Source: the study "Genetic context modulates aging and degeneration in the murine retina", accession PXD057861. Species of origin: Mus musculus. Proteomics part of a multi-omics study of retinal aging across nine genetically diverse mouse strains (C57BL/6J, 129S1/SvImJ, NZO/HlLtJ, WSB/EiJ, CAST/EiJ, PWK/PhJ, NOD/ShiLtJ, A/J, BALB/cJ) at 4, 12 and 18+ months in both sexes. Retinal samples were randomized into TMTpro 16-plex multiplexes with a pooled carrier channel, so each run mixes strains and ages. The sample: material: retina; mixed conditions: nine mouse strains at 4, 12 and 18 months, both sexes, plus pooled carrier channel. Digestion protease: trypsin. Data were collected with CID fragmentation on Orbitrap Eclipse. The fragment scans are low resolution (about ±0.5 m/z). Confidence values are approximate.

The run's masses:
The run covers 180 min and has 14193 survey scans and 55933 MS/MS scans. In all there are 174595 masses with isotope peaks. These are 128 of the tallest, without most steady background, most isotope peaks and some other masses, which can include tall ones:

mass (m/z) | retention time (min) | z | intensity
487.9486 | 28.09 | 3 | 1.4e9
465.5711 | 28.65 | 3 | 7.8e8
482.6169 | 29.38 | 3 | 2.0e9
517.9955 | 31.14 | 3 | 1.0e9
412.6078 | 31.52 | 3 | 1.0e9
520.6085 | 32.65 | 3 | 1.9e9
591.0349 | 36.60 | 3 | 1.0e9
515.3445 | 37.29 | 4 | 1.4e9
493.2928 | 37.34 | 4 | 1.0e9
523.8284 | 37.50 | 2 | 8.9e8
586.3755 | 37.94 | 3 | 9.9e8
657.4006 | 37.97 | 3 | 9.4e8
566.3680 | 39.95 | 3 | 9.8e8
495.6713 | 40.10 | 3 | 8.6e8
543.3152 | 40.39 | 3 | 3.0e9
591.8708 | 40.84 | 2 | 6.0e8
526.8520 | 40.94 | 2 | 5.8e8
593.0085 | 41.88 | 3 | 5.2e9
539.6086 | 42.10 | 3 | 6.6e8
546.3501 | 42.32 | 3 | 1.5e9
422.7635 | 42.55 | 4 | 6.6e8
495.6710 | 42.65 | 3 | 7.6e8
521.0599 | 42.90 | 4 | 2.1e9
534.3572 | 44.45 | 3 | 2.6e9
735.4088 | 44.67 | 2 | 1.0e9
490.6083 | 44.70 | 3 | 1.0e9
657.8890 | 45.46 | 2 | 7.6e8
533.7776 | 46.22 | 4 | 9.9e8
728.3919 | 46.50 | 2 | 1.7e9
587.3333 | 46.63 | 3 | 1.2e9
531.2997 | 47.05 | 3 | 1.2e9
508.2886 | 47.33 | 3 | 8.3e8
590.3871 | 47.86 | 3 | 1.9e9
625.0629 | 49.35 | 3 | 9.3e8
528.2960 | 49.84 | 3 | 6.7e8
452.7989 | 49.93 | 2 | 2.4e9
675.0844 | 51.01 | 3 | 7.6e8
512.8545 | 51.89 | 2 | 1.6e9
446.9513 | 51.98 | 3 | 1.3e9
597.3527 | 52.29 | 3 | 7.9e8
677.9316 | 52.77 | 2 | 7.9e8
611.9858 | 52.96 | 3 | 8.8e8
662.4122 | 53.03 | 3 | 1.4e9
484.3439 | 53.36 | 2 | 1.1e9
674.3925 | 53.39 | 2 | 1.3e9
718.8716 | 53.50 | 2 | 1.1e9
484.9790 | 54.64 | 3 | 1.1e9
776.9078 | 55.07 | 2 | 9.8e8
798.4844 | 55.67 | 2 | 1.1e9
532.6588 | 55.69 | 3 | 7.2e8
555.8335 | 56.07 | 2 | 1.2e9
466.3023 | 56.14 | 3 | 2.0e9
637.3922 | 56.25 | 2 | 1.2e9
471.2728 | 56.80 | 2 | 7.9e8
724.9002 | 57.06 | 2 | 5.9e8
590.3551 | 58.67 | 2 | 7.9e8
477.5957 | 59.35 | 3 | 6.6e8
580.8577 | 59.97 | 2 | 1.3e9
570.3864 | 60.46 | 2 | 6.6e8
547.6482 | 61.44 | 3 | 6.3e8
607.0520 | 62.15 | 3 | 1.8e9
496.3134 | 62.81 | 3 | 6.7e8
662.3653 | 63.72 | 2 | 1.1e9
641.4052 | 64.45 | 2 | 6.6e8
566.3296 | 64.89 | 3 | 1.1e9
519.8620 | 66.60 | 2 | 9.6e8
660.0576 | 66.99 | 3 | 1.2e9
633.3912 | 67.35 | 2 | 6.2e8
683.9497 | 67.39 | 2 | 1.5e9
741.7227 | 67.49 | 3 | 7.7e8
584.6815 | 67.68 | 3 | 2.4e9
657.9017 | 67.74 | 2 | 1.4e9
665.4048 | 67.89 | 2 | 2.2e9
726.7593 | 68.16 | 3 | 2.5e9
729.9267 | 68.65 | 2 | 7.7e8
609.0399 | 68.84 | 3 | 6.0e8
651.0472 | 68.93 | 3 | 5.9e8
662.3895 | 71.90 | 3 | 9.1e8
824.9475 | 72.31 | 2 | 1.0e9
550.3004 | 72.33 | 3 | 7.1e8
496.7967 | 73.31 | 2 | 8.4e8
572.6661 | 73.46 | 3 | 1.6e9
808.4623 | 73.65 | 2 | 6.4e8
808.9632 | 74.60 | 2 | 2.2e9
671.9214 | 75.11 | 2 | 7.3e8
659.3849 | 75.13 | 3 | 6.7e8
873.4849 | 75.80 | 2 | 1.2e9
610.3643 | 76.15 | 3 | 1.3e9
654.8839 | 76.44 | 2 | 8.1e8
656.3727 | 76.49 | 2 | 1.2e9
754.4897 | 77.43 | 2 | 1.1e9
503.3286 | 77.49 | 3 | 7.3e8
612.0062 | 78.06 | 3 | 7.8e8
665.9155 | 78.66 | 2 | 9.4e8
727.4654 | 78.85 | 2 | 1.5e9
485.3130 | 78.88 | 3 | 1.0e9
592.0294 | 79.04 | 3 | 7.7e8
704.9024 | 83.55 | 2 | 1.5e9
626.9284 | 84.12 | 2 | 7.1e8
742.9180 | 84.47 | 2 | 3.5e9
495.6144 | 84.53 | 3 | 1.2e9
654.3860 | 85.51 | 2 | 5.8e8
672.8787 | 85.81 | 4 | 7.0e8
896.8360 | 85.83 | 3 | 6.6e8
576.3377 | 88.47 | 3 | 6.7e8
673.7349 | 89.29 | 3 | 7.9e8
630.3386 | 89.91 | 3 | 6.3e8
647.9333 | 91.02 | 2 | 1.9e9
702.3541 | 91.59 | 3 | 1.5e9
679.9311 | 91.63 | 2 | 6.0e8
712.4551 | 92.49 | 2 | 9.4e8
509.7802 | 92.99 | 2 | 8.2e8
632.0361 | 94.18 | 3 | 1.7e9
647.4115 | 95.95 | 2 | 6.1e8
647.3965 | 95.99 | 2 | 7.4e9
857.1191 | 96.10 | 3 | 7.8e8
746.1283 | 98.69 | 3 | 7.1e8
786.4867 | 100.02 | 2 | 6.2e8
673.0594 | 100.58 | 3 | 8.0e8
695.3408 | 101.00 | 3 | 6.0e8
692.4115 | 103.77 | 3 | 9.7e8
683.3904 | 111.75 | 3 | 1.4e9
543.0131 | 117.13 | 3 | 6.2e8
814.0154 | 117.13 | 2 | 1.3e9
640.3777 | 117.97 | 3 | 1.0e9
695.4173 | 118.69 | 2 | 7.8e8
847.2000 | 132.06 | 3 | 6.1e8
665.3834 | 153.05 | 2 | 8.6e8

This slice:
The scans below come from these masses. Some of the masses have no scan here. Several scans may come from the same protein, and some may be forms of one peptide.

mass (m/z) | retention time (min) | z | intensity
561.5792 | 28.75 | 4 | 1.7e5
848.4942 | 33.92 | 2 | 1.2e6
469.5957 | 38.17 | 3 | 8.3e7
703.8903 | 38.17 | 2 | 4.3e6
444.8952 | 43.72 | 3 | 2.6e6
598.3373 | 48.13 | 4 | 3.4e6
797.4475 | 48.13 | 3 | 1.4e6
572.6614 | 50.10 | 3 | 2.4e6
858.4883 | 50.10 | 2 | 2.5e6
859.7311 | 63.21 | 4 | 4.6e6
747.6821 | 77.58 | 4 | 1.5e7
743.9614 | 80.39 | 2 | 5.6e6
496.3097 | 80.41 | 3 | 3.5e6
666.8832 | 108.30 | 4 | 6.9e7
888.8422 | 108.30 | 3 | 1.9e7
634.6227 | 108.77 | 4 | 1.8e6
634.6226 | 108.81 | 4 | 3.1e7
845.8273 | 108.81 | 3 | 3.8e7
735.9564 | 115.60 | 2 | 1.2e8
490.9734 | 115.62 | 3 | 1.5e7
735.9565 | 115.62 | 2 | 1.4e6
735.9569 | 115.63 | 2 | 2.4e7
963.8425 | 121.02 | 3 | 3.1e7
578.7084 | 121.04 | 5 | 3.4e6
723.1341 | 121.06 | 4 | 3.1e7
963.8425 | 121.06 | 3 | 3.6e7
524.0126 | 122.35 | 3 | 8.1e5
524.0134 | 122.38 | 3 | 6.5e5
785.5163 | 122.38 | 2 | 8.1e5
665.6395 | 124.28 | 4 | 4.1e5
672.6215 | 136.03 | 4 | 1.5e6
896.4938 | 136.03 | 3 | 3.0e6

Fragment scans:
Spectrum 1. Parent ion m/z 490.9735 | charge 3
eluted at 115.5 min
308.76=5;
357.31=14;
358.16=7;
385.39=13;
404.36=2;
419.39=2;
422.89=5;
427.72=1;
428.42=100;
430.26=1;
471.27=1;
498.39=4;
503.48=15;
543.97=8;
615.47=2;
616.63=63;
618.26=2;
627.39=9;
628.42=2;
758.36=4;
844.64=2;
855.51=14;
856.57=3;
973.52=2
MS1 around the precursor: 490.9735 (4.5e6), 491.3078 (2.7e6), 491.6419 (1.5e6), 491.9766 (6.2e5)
Sequence: (tmtpro)-VVLPMELPIR (prob. 99%)
From: Cytochrome c oxidase subunit 2 (Mtco2, P00405)
Peak identities: 385.39 y3; 498.39 y4; 627.39 y5; 758.36 y6; 855.51 y7; 428.42 y7++; 404.36 b1; 503.48 b2; 616.63 b3; 308.76 b3++; 357.31 b4++; 844.64 b5; 422.89 b5++; 973.52 b6; 543.97 b7++; 628.42 y5 isotope; 856.57 y7 isotope

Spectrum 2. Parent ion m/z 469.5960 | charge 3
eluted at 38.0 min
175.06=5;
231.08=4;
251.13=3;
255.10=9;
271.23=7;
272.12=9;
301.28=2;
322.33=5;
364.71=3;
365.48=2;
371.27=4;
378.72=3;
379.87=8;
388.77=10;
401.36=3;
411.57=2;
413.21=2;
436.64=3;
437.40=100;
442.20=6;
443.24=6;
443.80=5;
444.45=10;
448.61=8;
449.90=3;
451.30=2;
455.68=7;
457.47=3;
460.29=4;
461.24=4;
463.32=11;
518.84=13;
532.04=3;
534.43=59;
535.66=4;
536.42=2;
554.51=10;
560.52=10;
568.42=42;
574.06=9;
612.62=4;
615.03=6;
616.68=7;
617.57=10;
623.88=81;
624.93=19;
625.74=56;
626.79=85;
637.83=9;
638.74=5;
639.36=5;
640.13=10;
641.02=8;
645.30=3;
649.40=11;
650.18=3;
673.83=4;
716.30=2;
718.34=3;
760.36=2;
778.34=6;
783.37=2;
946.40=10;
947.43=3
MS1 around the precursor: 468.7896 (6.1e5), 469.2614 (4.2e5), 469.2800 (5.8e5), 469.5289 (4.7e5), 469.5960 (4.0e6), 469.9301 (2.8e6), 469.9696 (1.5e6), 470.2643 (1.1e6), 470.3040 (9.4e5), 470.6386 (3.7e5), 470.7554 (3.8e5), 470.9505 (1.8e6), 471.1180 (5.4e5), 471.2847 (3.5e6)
Sequence: (tmtpro)-RPAEDYVPR (prob. 99%)
From: Transcription elongation factor A protein-like 3 (Tceal3, Q8R0A5) (or a close relative)
Peak identities: 175.06 y1; 272.12 y2; 371.27 y3; 534.43 y4; 649.40 y5; 778.34 y6; 946.40 y8; 461.24 b1; 379.87 b4++; 437.40 b5++; 518.84 b6++; 568.42 b7++; 255.10 y2-NH3; 947.43 y8 isotope

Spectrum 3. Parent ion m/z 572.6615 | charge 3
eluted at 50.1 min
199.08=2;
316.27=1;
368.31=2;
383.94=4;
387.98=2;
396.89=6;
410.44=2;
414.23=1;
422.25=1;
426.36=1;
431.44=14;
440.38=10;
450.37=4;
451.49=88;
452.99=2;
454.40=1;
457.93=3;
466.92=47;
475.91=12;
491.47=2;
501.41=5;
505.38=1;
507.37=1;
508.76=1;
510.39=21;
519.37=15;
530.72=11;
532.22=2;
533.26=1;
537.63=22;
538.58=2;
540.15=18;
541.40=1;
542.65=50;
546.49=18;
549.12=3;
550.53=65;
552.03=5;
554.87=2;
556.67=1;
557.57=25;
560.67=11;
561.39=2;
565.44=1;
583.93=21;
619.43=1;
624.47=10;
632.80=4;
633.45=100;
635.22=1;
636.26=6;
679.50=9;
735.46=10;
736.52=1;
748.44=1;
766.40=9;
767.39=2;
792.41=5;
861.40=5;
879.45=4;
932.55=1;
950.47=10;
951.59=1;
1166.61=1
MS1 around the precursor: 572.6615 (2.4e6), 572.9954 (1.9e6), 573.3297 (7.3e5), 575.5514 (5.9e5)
Sequence: (tmtpro)-TTEVGSASEVK(tmtpro) (prob. 99%)
From: Band 4.1-like protein 2 (Epb41l2, O70318)
Peak identities: 451.49 y1; 550.53 y2; 679.50 y3; 766.40 y4; 383.94 y4++; 636.26 b3; 735.46 b4; 792.41 b5; 396.89 b5++; 879.45 b6; 440.38 b6++; 950.47 b7; 475.91 b7++; 519.37 b8++; 583.93 b9++; 633.45 b10++; 861.40 b6-H2O; 431.44 b6-H2O++; 466.92 b7-H2O++; 510.39 b8-H2O++; 624.47 b10-H2O++; 736.52 b4 isotope; 767.39 y4 isotope; 951.59 b7 isotope

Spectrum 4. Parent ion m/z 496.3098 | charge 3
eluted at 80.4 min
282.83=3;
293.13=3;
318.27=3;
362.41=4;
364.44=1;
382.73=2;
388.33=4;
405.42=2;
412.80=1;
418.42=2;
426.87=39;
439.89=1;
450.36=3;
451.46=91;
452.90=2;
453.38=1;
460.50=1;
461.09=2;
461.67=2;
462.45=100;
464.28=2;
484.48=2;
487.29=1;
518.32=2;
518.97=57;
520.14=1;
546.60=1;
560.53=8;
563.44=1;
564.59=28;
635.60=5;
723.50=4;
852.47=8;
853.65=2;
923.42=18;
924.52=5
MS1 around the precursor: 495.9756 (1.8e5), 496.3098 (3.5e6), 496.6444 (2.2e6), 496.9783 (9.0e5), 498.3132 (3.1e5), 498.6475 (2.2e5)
Sequence: (tmtpro)-VGVYEALK(tmtpro) (prob. 99%)
From: Malate dehydrogenase, cytoplasmic (Mdh1, P14152)
Peak identities: 451.46 y1; 564.59 y2; 282.83 y2++; 635.60 y3; 318.27 y3++; 464.28 y5++; 560.53 b3; 723.50 b4; 362.41 b4++; 852.47 b5; 426.87 b5++; 923.42 b6; 462.45 b6++; 518.97 b7++; 853.65 b5 isotope; 924.52 b6 isotope

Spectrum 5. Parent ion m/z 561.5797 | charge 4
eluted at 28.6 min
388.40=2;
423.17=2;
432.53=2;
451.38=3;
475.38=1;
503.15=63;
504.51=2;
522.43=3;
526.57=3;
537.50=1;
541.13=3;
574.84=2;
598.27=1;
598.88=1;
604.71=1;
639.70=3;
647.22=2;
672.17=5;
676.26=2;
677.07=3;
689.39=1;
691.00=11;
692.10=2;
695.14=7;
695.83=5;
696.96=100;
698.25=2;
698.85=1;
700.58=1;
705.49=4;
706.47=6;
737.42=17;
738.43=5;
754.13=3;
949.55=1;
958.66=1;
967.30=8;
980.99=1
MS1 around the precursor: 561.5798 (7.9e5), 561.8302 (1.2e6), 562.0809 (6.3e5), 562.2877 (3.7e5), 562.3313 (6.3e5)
Sequence: (tmtpro)-RQGESK(tmtpro)PDSQAK(tmtpro) (prob. 98%)
From: Transcription elongation factor A protein-like 3 (Tceal3, Q8R0A5) (or a close relative)
Peak identities: 451.38 y1; 522.43 y2; 737.42 y4; 691.00 y7++; 388.40 b4++; 754.13 b8++; 503.15 b8+++; 738.43 y4 isotope

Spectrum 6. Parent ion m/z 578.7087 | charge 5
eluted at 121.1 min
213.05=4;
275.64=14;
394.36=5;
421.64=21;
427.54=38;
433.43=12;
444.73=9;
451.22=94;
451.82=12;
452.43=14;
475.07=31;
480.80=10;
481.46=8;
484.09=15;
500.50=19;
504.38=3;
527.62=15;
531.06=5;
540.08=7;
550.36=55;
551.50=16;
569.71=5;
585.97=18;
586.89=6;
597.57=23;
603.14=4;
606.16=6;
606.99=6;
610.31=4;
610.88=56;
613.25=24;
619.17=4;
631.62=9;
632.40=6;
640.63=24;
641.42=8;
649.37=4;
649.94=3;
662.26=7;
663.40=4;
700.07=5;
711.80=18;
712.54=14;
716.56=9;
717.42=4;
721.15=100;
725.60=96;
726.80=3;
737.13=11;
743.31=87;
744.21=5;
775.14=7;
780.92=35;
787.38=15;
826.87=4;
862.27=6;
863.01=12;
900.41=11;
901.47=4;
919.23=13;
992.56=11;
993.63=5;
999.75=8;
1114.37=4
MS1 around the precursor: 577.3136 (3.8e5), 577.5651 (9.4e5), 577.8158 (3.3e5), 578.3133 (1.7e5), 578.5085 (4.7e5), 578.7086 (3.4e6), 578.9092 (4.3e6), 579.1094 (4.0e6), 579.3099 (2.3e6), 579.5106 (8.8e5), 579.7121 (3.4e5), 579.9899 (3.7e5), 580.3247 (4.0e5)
Sequence: (tmtpro)-AAHVFFTDSC(cam)PDALFNELVK(tmtpro) (prob. 99%)
From: Syntaxin-binding protein 1 (Stxbp1, O08599)
Peak identities: 451.22 y1; 550.36 y2; 275.64 y2++; 527.62 y6++; 725.60 y10++; 540.08 b7++; 597.57 b8++; 721.15 b10++; 826.87 b12++; 919.23 b14++; 992.56 b15++; 1114.37 b17++; 433.43 y1-H2O; 716.56 y10-H2O++; 711.80 b10-H2O++; 551.50 y2 isotope

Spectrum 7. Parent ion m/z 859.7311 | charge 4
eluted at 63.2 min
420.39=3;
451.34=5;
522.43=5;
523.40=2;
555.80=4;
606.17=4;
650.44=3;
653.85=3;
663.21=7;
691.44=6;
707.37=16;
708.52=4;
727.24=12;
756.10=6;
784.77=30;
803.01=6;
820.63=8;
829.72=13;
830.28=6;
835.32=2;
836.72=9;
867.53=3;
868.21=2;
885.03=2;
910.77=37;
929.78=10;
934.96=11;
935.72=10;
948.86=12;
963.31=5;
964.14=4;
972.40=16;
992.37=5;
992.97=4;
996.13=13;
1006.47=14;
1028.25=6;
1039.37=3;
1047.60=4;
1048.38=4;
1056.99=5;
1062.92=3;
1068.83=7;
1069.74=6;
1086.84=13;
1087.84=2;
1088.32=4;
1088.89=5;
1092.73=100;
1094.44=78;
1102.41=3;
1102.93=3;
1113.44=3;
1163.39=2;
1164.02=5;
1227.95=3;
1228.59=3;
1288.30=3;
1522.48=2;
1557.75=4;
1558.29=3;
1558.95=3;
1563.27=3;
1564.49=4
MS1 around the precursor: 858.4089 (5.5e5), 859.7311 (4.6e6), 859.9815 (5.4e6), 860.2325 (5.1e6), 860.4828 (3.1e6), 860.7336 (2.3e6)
Sequence: (tmtpro)-DK(tmtpro)EETIQDTQEEK(tmtpro)LEGGAAK(tmtpro) (prob. 99%)
From: Band 4.1-like protein 2 (Epb41l2, O70318)
Peak identities: 451.34 y1; 522.43 y2; 650.44 y4; 707.37 y5; 836.72 y6; 691.44 y8++; 756.10 y9++; 820.63 y10++; 934.96 y12++; 1006.47 y19+++; 420.39 b1; 555.80 b4++; 727.24 b7++; 784.77 b8++; 1028.25 b12++; 910.77 b15+++; 929.78 b16+++; 948.86 b17+++; 972.40 b18+++; 996.13 b19+++; 1092.73 b4-H2O; 708.52 y5 isotope

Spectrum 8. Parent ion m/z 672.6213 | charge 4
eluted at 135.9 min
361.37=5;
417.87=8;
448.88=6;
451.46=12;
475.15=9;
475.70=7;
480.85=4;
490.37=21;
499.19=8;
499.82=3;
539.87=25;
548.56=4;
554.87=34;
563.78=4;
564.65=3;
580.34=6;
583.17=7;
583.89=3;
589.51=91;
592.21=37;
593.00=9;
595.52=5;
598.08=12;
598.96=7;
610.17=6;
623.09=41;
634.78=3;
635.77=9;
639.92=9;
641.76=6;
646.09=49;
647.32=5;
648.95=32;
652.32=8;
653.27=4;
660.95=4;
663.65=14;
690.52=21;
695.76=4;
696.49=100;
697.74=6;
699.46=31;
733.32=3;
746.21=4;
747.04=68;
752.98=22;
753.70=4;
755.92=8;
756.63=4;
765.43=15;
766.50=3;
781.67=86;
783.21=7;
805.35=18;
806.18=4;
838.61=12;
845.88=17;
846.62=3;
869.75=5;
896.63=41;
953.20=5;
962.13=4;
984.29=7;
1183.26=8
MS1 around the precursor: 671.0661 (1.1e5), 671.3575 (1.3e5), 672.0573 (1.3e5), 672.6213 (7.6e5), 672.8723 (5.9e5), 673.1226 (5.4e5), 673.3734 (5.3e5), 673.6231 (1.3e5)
Sequence: (tmtpro)-MTDIMTEGITIVEDINK(tmtpro)R (prob. 99%)
From: Syntaxin-binding protein 1 (Stxbp1, O08599)
Peak identities: 475.15 y5++; 539.87 y6++; 646.09 y8++; 696.49 y9++; 752.98 y10++; 781.67 y11++; 845.88 y12++; 896.63 y13++; 598.08 y13+++; 962.13 y14++; 652.32 b3; 765.43 b4; 648.95 b9++; 699.46 b10++; 755.92 b11++; 805.35 b12++; 639.92 b9-H2O++; 690.52 b10-H2O++; 747.04 b11-H2O++; 589.51 y2-H2O or y7++; 653.27 b3 isotope; 766.50 b4 isotope

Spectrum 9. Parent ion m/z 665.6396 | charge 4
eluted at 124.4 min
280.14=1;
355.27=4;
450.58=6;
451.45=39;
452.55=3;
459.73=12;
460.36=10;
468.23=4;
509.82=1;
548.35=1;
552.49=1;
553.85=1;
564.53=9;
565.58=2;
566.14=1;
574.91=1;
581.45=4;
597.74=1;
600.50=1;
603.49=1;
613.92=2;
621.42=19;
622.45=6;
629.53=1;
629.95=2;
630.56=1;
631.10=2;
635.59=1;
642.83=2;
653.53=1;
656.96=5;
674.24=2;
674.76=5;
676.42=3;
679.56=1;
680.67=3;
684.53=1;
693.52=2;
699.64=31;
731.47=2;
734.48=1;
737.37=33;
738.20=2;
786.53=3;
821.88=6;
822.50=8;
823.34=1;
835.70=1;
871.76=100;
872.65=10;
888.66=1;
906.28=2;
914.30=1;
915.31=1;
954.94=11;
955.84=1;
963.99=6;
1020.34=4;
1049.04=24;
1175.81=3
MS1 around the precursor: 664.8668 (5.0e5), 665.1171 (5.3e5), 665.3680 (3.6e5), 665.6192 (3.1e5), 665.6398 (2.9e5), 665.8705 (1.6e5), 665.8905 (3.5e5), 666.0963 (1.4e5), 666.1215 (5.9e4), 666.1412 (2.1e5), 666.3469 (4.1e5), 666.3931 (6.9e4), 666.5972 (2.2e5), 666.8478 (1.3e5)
Sequence: (tmtpro)-LISSEDVLHSWAVPSLGLK(tmtpro) (prob. 99%)
From: Cytochrome c oxidase subunit 2 (Mtco2, P00405)
Peak identities: 451.45 y1; 564.53 y2; 621.42 y3; 459.73 y6++; 786.53 b11++; 871.76 b13++; 963.99 b15++; 1020.34 b16++; 1049.04 b17++; 954.94 b15-H2O++; 452.55 y1 isotope; 565.58 y2 isotope; 622.45 y3 isotope

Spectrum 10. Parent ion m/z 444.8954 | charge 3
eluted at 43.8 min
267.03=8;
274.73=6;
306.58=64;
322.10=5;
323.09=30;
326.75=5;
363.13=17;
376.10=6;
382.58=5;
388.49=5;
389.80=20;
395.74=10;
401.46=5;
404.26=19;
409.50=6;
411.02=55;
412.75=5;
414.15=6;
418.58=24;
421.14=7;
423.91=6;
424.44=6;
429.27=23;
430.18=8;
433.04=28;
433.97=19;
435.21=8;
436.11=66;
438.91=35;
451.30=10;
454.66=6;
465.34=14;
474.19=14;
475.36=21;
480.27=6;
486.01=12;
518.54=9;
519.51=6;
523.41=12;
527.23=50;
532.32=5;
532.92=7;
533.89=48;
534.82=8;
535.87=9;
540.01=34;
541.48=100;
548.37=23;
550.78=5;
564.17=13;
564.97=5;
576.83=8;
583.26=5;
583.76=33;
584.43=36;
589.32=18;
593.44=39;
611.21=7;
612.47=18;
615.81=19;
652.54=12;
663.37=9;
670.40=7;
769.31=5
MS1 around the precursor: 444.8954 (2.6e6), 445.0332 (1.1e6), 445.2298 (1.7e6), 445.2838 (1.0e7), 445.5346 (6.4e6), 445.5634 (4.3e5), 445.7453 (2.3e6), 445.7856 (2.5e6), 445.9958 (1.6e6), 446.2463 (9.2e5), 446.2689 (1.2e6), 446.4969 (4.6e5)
Sequence: (tmtpro)-VC(cam)VEHHTF (prob. 99%)
From: Band 4.1-like protein 2 (Epb41l2, O70318) (or a close relative)
Peak identities: 267.03 y2; 541.48 y4; 670.40 y5; 769.31 y6; 564.17 b2; 663.37 b3; 533.89 b6++; 584.43 b7++; 404.26 y3 or b1; 465.34 y7++ or b5++; 438.91 precursor-H2O+++; 564.97 b2 isotope

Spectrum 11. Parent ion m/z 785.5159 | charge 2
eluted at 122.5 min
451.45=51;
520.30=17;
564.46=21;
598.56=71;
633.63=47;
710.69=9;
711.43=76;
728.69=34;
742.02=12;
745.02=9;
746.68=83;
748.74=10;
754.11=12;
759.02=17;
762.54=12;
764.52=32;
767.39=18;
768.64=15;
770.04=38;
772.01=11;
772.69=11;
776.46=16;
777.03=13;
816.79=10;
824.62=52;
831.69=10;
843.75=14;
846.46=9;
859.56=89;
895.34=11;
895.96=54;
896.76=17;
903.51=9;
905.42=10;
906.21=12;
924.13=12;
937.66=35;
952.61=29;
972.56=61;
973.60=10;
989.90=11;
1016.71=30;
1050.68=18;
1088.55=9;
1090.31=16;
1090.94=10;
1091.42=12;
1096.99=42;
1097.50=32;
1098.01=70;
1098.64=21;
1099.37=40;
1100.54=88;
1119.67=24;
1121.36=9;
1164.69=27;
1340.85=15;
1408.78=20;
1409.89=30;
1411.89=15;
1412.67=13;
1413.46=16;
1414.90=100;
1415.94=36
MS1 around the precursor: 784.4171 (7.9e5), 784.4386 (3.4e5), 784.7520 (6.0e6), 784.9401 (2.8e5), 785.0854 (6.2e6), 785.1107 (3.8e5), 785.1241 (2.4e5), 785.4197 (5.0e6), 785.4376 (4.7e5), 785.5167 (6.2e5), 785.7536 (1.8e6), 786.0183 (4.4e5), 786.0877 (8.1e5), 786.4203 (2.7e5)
Sequence: (tmtpro)-TNLLILFK(tmtpro) (prob. 99%)
From: Lupus La protein homolog (Ssb, P32067)
Peak identities: 451.45 y1; 598.56 y2; 711.43 y3; 824.62 y4; 937.66 y5; 1050.68 y6; 1164.69 y7; 520.30 b2; 633.63 b3; 746.68 b4; 859.56 b5; 972.56 b6; 1119.67 b7; 776.46 precursor-H2O++; 973.60 b6 isotope

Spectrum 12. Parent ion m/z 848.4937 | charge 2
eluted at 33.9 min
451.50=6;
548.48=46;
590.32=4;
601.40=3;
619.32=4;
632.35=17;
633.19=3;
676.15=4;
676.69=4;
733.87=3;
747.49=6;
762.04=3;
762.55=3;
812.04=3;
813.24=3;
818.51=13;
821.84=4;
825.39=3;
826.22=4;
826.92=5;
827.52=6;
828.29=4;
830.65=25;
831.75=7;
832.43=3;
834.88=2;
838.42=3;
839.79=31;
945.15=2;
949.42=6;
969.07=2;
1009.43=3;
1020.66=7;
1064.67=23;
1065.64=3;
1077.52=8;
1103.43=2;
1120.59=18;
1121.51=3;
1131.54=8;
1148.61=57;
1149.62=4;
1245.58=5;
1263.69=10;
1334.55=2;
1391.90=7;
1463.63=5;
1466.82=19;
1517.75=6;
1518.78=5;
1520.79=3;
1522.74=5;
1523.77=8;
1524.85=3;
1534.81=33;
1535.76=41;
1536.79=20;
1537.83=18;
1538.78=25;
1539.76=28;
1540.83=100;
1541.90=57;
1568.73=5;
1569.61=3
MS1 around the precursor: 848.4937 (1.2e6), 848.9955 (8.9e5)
Sequence: (tmtpro)-GNRPGYAGAPK(tmtpro) (prob. 99%)
From: Lupus La protein homolog (Ssb, P32067)
Peak identities: 451.50 y1; 548.48 y2; 619.32 y3; 747.49 y5; 1064.67 y8; 632.35 b3; 1020.66 b7; 1077.52 b8; 1148.61 b9; 1245.58 b10; 601.40 y3-H2O; 1131.54 b9-NH3; 1120.59 a9; 839.79 precursor-H2O++; 633.19 b3 isotope; 1065.64 y8 isotope; 1149.62 b9 isotope

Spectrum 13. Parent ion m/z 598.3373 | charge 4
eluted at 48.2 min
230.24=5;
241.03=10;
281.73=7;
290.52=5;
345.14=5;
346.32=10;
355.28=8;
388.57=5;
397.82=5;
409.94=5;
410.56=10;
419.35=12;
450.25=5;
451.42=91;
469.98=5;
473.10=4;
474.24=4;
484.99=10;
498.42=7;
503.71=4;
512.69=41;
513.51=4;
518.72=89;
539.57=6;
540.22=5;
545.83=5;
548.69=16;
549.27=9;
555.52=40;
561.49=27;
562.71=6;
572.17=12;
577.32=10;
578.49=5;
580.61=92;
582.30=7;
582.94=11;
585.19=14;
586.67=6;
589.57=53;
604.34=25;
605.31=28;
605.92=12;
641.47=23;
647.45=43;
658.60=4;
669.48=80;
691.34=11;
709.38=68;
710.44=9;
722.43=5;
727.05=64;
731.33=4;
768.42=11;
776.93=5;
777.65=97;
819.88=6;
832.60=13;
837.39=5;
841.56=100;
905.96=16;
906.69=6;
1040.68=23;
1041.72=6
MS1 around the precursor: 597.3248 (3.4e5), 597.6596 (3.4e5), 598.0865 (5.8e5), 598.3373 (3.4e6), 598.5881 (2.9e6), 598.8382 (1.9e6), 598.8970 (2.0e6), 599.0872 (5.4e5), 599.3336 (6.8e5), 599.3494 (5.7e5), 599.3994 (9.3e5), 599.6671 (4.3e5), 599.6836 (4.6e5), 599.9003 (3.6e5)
Sequence: (tmtpro)-K(tmtpro)EETIQDTQEEK(tmtpro) (prob. 99%)
From: Band 4.1-like protein 2 (Epb41l2, O70318)
Peak identities: 451.42 y1; 580.61 y2; 709.38 y3; 355.28 y3++; 837.39 y4; 419.35 y4++; 469.98 y5++; 498.42 b3++; 549.27 b4++; 605.31 b5++; 669.48 b6++; 727.05 b7++; 777.65 b8++; 841.56 b9++; 905.96 b10++; 691.34 y3-H2O; 768.42 b8-H2O++; 832.60 b9-H2O++; 710.44 y3 isotope

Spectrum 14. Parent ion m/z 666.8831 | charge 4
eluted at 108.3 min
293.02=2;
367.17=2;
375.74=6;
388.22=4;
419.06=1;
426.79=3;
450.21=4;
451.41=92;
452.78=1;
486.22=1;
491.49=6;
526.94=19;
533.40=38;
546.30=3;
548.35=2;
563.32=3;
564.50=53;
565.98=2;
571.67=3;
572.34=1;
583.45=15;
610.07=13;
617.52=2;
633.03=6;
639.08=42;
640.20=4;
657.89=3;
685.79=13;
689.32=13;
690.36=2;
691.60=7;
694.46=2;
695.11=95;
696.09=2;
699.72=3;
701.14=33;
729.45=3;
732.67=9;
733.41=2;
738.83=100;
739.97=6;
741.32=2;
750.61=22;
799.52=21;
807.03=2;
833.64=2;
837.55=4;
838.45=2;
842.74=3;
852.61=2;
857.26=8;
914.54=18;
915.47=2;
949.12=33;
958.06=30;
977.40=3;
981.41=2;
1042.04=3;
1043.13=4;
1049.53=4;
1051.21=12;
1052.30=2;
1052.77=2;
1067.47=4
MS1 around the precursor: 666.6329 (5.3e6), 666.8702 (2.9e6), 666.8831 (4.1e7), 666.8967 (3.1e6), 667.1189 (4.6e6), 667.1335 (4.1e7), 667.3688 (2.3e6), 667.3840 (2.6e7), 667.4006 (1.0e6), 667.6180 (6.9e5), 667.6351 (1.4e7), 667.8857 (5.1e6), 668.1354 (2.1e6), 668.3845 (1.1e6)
Relative to scan 4, the neutral mass is about 1177.60 Da heavier. The peaks in common include scan 4's y1 and y2. Shifted by that mass, divided by the ion's charge: that scan's b6++ to 1051.21 (b13++ here).
Sequence: (tmtpro)-EVGVYEALK(tmtpro)DDSWLK(tmtpro) (prob. 99%)
From: Malate dehydrogenase, cytoplasmic (Mdh1, P14152)
Peak identities: 451.41 y1; 564.50 y2; 837.55 y4; 807.03 y8++; 842.74 y9++; 533.40 b2; 852.61 b5; 526.94 b7++; 583.45 b8++; 799.52 b9++; 857.26 b10++; 914.54 b11++; 958.06 b12++; 1051.21 b13++; 949.12 b12-H2O++; 750.61 y3 or y7++; 838.45 y4 isotope

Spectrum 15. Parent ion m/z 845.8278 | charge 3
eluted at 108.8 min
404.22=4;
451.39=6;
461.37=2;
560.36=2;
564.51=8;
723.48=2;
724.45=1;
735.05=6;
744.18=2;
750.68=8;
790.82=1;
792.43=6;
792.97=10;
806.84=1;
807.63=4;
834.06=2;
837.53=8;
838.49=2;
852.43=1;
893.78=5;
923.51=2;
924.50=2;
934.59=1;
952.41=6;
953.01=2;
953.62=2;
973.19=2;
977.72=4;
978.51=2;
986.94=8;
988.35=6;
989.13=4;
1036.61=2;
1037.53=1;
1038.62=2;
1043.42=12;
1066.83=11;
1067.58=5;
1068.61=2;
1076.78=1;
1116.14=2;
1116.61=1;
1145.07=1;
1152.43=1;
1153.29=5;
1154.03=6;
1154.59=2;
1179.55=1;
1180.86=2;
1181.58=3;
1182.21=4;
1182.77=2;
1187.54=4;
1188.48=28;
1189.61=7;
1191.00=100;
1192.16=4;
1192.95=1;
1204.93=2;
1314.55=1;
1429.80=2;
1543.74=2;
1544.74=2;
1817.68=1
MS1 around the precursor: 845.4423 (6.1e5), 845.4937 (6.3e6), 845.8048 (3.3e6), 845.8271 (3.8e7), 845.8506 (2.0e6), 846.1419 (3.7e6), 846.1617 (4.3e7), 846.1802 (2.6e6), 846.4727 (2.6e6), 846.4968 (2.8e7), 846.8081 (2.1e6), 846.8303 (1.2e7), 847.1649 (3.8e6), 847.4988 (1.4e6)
Relative to scan 14, the neutral mass is about 129.04 Da lighter. Shared peaks include scan 14's y1, y2 and y4. Moved by the same mass, divided by the ion's charge: scan 14's b2 to 404.22 (b1 here), b9++ to 735.05 (b8++ here), b10++ to 792.43 (b9++ here), b12++ to 893.78 (b11++ here), b13++ to 986.94 (b12++ here).
Sequence: (tmtpro)-VGVYEALK(tmtpro)DDSWLK(tmtpro) (prob. 99%)
From: Malate dehydrogenase, cytoplasmic (Mdh1, P14152)
Peak identities: 451.39 y1; 564.51 y2; 837.53 y4; 952.41 y5; 1066.83 y13++; 404.22 b1; 1036.61 b7; 735.05 b8++; 792.43 b9++; 893.78 b11++; 986.94 b12++; 1043.42 b13++; 977.72 b12-H2O++; 838.49 y4 isotope; 1037.53 b7 isotope

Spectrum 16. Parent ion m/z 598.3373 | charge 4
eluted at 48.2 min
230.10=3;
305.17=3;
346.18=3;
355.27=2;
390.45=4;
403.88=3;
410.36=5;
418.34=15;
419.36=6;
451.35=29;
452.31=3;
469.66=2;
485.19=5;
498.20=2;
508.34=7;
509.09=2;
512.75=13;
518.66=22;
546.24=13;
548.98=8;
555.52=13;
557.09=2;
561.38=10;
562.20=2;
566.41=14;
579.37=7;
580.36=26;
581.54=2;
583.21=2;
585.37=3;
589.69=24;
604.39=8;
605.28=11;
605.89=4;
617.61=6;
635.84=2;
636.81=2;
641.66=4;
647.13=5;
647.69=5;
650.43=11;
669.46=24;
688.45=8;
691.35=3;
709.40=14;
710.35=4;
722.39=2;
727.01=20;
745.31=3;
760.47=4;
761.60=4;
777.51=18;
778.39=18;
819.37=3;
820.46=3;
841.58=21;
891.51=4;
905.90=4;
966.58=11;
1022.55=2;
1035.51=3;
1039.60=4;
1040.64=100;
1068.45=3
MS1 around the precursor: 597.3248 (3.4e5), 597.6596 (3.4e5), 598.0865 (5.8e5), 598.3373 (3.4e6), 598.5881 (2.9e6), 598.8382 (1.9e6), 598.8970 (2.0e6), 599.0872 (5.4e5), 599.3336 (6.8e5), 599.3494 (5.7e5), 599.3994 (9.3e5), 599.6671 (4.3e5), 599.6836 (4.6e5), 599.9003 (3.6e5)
Same precursor as scan 13 and at about the same time. Shared peaks include that scan's b5++, b6++, b7++, b8++, b9++, y1, y2 and y3.
Sequence: (tmtpro)-K(tmtpro)EETIQDTQEEK(tmtpro) (prob. 99%)
From: Band 4.1-like protein 2 (Epb41l2, O70318)
Peak identities: 451.35 y1; 580.36 y2; 709.40 y3; 605.28 b5++; 669.46 b6++; 727.01 b7++; 777.51 b8++; 841.58 b9++; 691.35 y3-H2O; 452.31 y1 isotope; 581.54 y2 isotope; 710.35 y3 isotope

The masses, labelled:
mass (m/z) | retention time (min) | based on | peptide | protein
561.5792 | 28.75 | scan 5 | (tmtpro)-RQGESK(tmtpro)PDSQAK(tmtpro) | Tceal3 (or a close relative)
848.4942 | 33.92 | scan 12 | (tmtpro)-GNRPGYAGAPK(tmtpro) | Ssb
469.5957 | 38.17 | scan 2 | (tmtpro)-RPAEDYVPR | Tceal3 (or a close relative)
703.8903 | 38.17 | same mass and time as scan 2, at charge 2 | (tmtpro)-RPAEDYVPR | Tceal3 (or a close relative)
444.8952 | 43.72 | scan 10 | (tmtpro)-VC(cam)VEHHTF | Epb41l2 (or a close relative)
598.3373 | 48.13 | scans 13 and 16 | (tmtpro)-K(tmtpro)EETIQDTQEEK(tmtpro) | Epb41l2
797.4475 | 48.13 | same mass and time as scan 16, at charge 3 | (tmtpro)-K(tmtpro)EETIQDTQEEK(tmtpro) | Epb41l2
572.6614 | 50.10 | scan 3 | (tmtpro)-TTEVGSASEVK(tmtpro) | Epb41l2
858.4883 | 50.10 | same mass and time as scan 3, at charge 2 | (tmtpro)-TTEVGSASEVK(tmtpro) | Epb41l2
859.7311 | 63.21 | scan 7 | (tmtpro)-DK(tmtpro)EETIQDTQEEK(tmtpro)LEGGAAK(tmtpro) | Epb41l2
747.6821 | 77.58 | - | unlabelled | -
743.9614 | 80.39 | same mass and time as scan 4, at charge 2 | (tmtpro)-VGVYEALK(tmtpro) | Mdh1
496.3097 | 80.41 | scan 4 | (tmtpro)-VGVYEALK(tmtpro) | Mdh1
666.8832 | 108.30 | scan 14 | (tmtpro)-EVGVYEALK(tmtpro)DDSWLK(tmtpro) | Mdh1
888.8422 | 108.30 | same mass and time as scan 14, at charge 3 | (tmtpro)-EVGVYEALK(tmtpro)DDSWLK(tmtpro) | Mdh1
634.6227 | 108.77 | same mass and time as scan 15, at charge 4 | (tmtpro)-VGVYEALK(tmtpro)DDSWLK(tmtpro) | Mdh1
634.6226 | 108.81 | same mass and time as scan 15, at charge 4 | (tmtpro)-VGVYEALK(tmtpro)DDSWLK(tmtpro) | Mdh1
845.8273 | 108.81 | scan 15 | (tmtpro)-VGVYEALK(tmtpro)DDSWLK(tmtpro) | Mdh1
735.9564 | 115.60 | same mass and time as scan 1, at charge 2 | (tmtpro)-VVLPMELPIR | Mtco2
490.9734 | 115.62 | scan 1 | (tmtpro)-VVLPMELPIR | Mtco2
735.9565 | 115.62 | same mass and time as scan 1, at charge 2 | (tmtpro)-VVLPMELPIR | Mtco2
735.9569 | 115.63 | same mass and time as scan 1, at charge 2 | (tmtpro)-VVLPMELPIR | Mtco2
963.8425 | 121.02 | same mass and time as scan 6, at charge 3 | (tmtpro)-AAHVFFTDSC(cam)PDALFNELVK(tmtpro) | Stxbp1
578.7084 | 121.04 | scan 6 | (tmtpro)-AAHVFFTDSC(cam)PDALFNELVK(tmtpro) | Stxbp1
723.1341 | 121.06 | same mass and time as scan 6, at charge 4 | (tmtpro)-AAHVFFTDSC(cam)PDALFNELVK(tmtpro) | Stxbp1
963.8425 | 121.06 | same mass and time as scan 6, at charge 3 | (tmtpro)-AAHVFFTDSC(cam)PDALFNELVK(tmtpro) | Stxbp1
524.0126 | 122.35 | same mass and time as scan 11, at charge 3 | (tmtpro)-TNLLILFK(tmtpro) | Ssb
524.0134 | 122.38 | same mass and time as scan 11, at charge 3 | (tmtpro)-TNLLILFK(tmtpro) | Ssb
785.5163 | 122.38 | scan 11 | (tmtpro)-TNLLILFK(tmtpro) | Ssb
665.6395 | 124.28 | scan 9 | (tmtpro)-LISSEDVLHSWAVPSLGLK(tmtpro) | Mtco2
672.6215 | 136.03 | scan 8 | (tmtpro)-MTDIMTEGITIVEDINK(tmtpro)R | Stxbp1
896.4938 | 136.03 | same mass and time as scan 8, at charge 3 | (tmtpro)-MTDIMTEGITIVEDINK(tmtpro)R | Stxbp1

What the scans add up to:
- Scans 1 and 9: 2 peptides of Cytochrome c oxidase subunit 2 (Mtco2, P00405). These scans cover residues 142-151 and 153-171 of its 227 residues.
- Scans 2 and 5: 2 peptides of Transcription elongation factor A protein-like 3 (Tceal3, Q8R0A5). These scans cover residues 77-88 and 99-107 of its 200 residues. Each could also come from a close relative.
- Scans 3, 7, 10, 13 and 16: 4 peptides of Band 4.1-like protein 2 (Epb41l2, O70318). These scans cover residues 2-12, 165-184 and 480-487 of its 988 residues. 1 of the peptides could also come from a close relative.
- Scans 4, 14 and 15: 3 peptides of Malate dehydrogenase, cytoplasmic (Mdh1, P14152). These scans cover residues 206-220 of its 334 residues.
- Scans 6 and 8: 2 peptides of Syntaxin-binding protein 1 (Stxbp1, O08599). These scans cover residues 47-64 and 101-120 of its 594 residues.
- Scans 11 and 12: 2 peptides of Lupus La protein homolog (Ssb, P32067). These scans cover residues 178-185 and 357-367 of its 415 residues.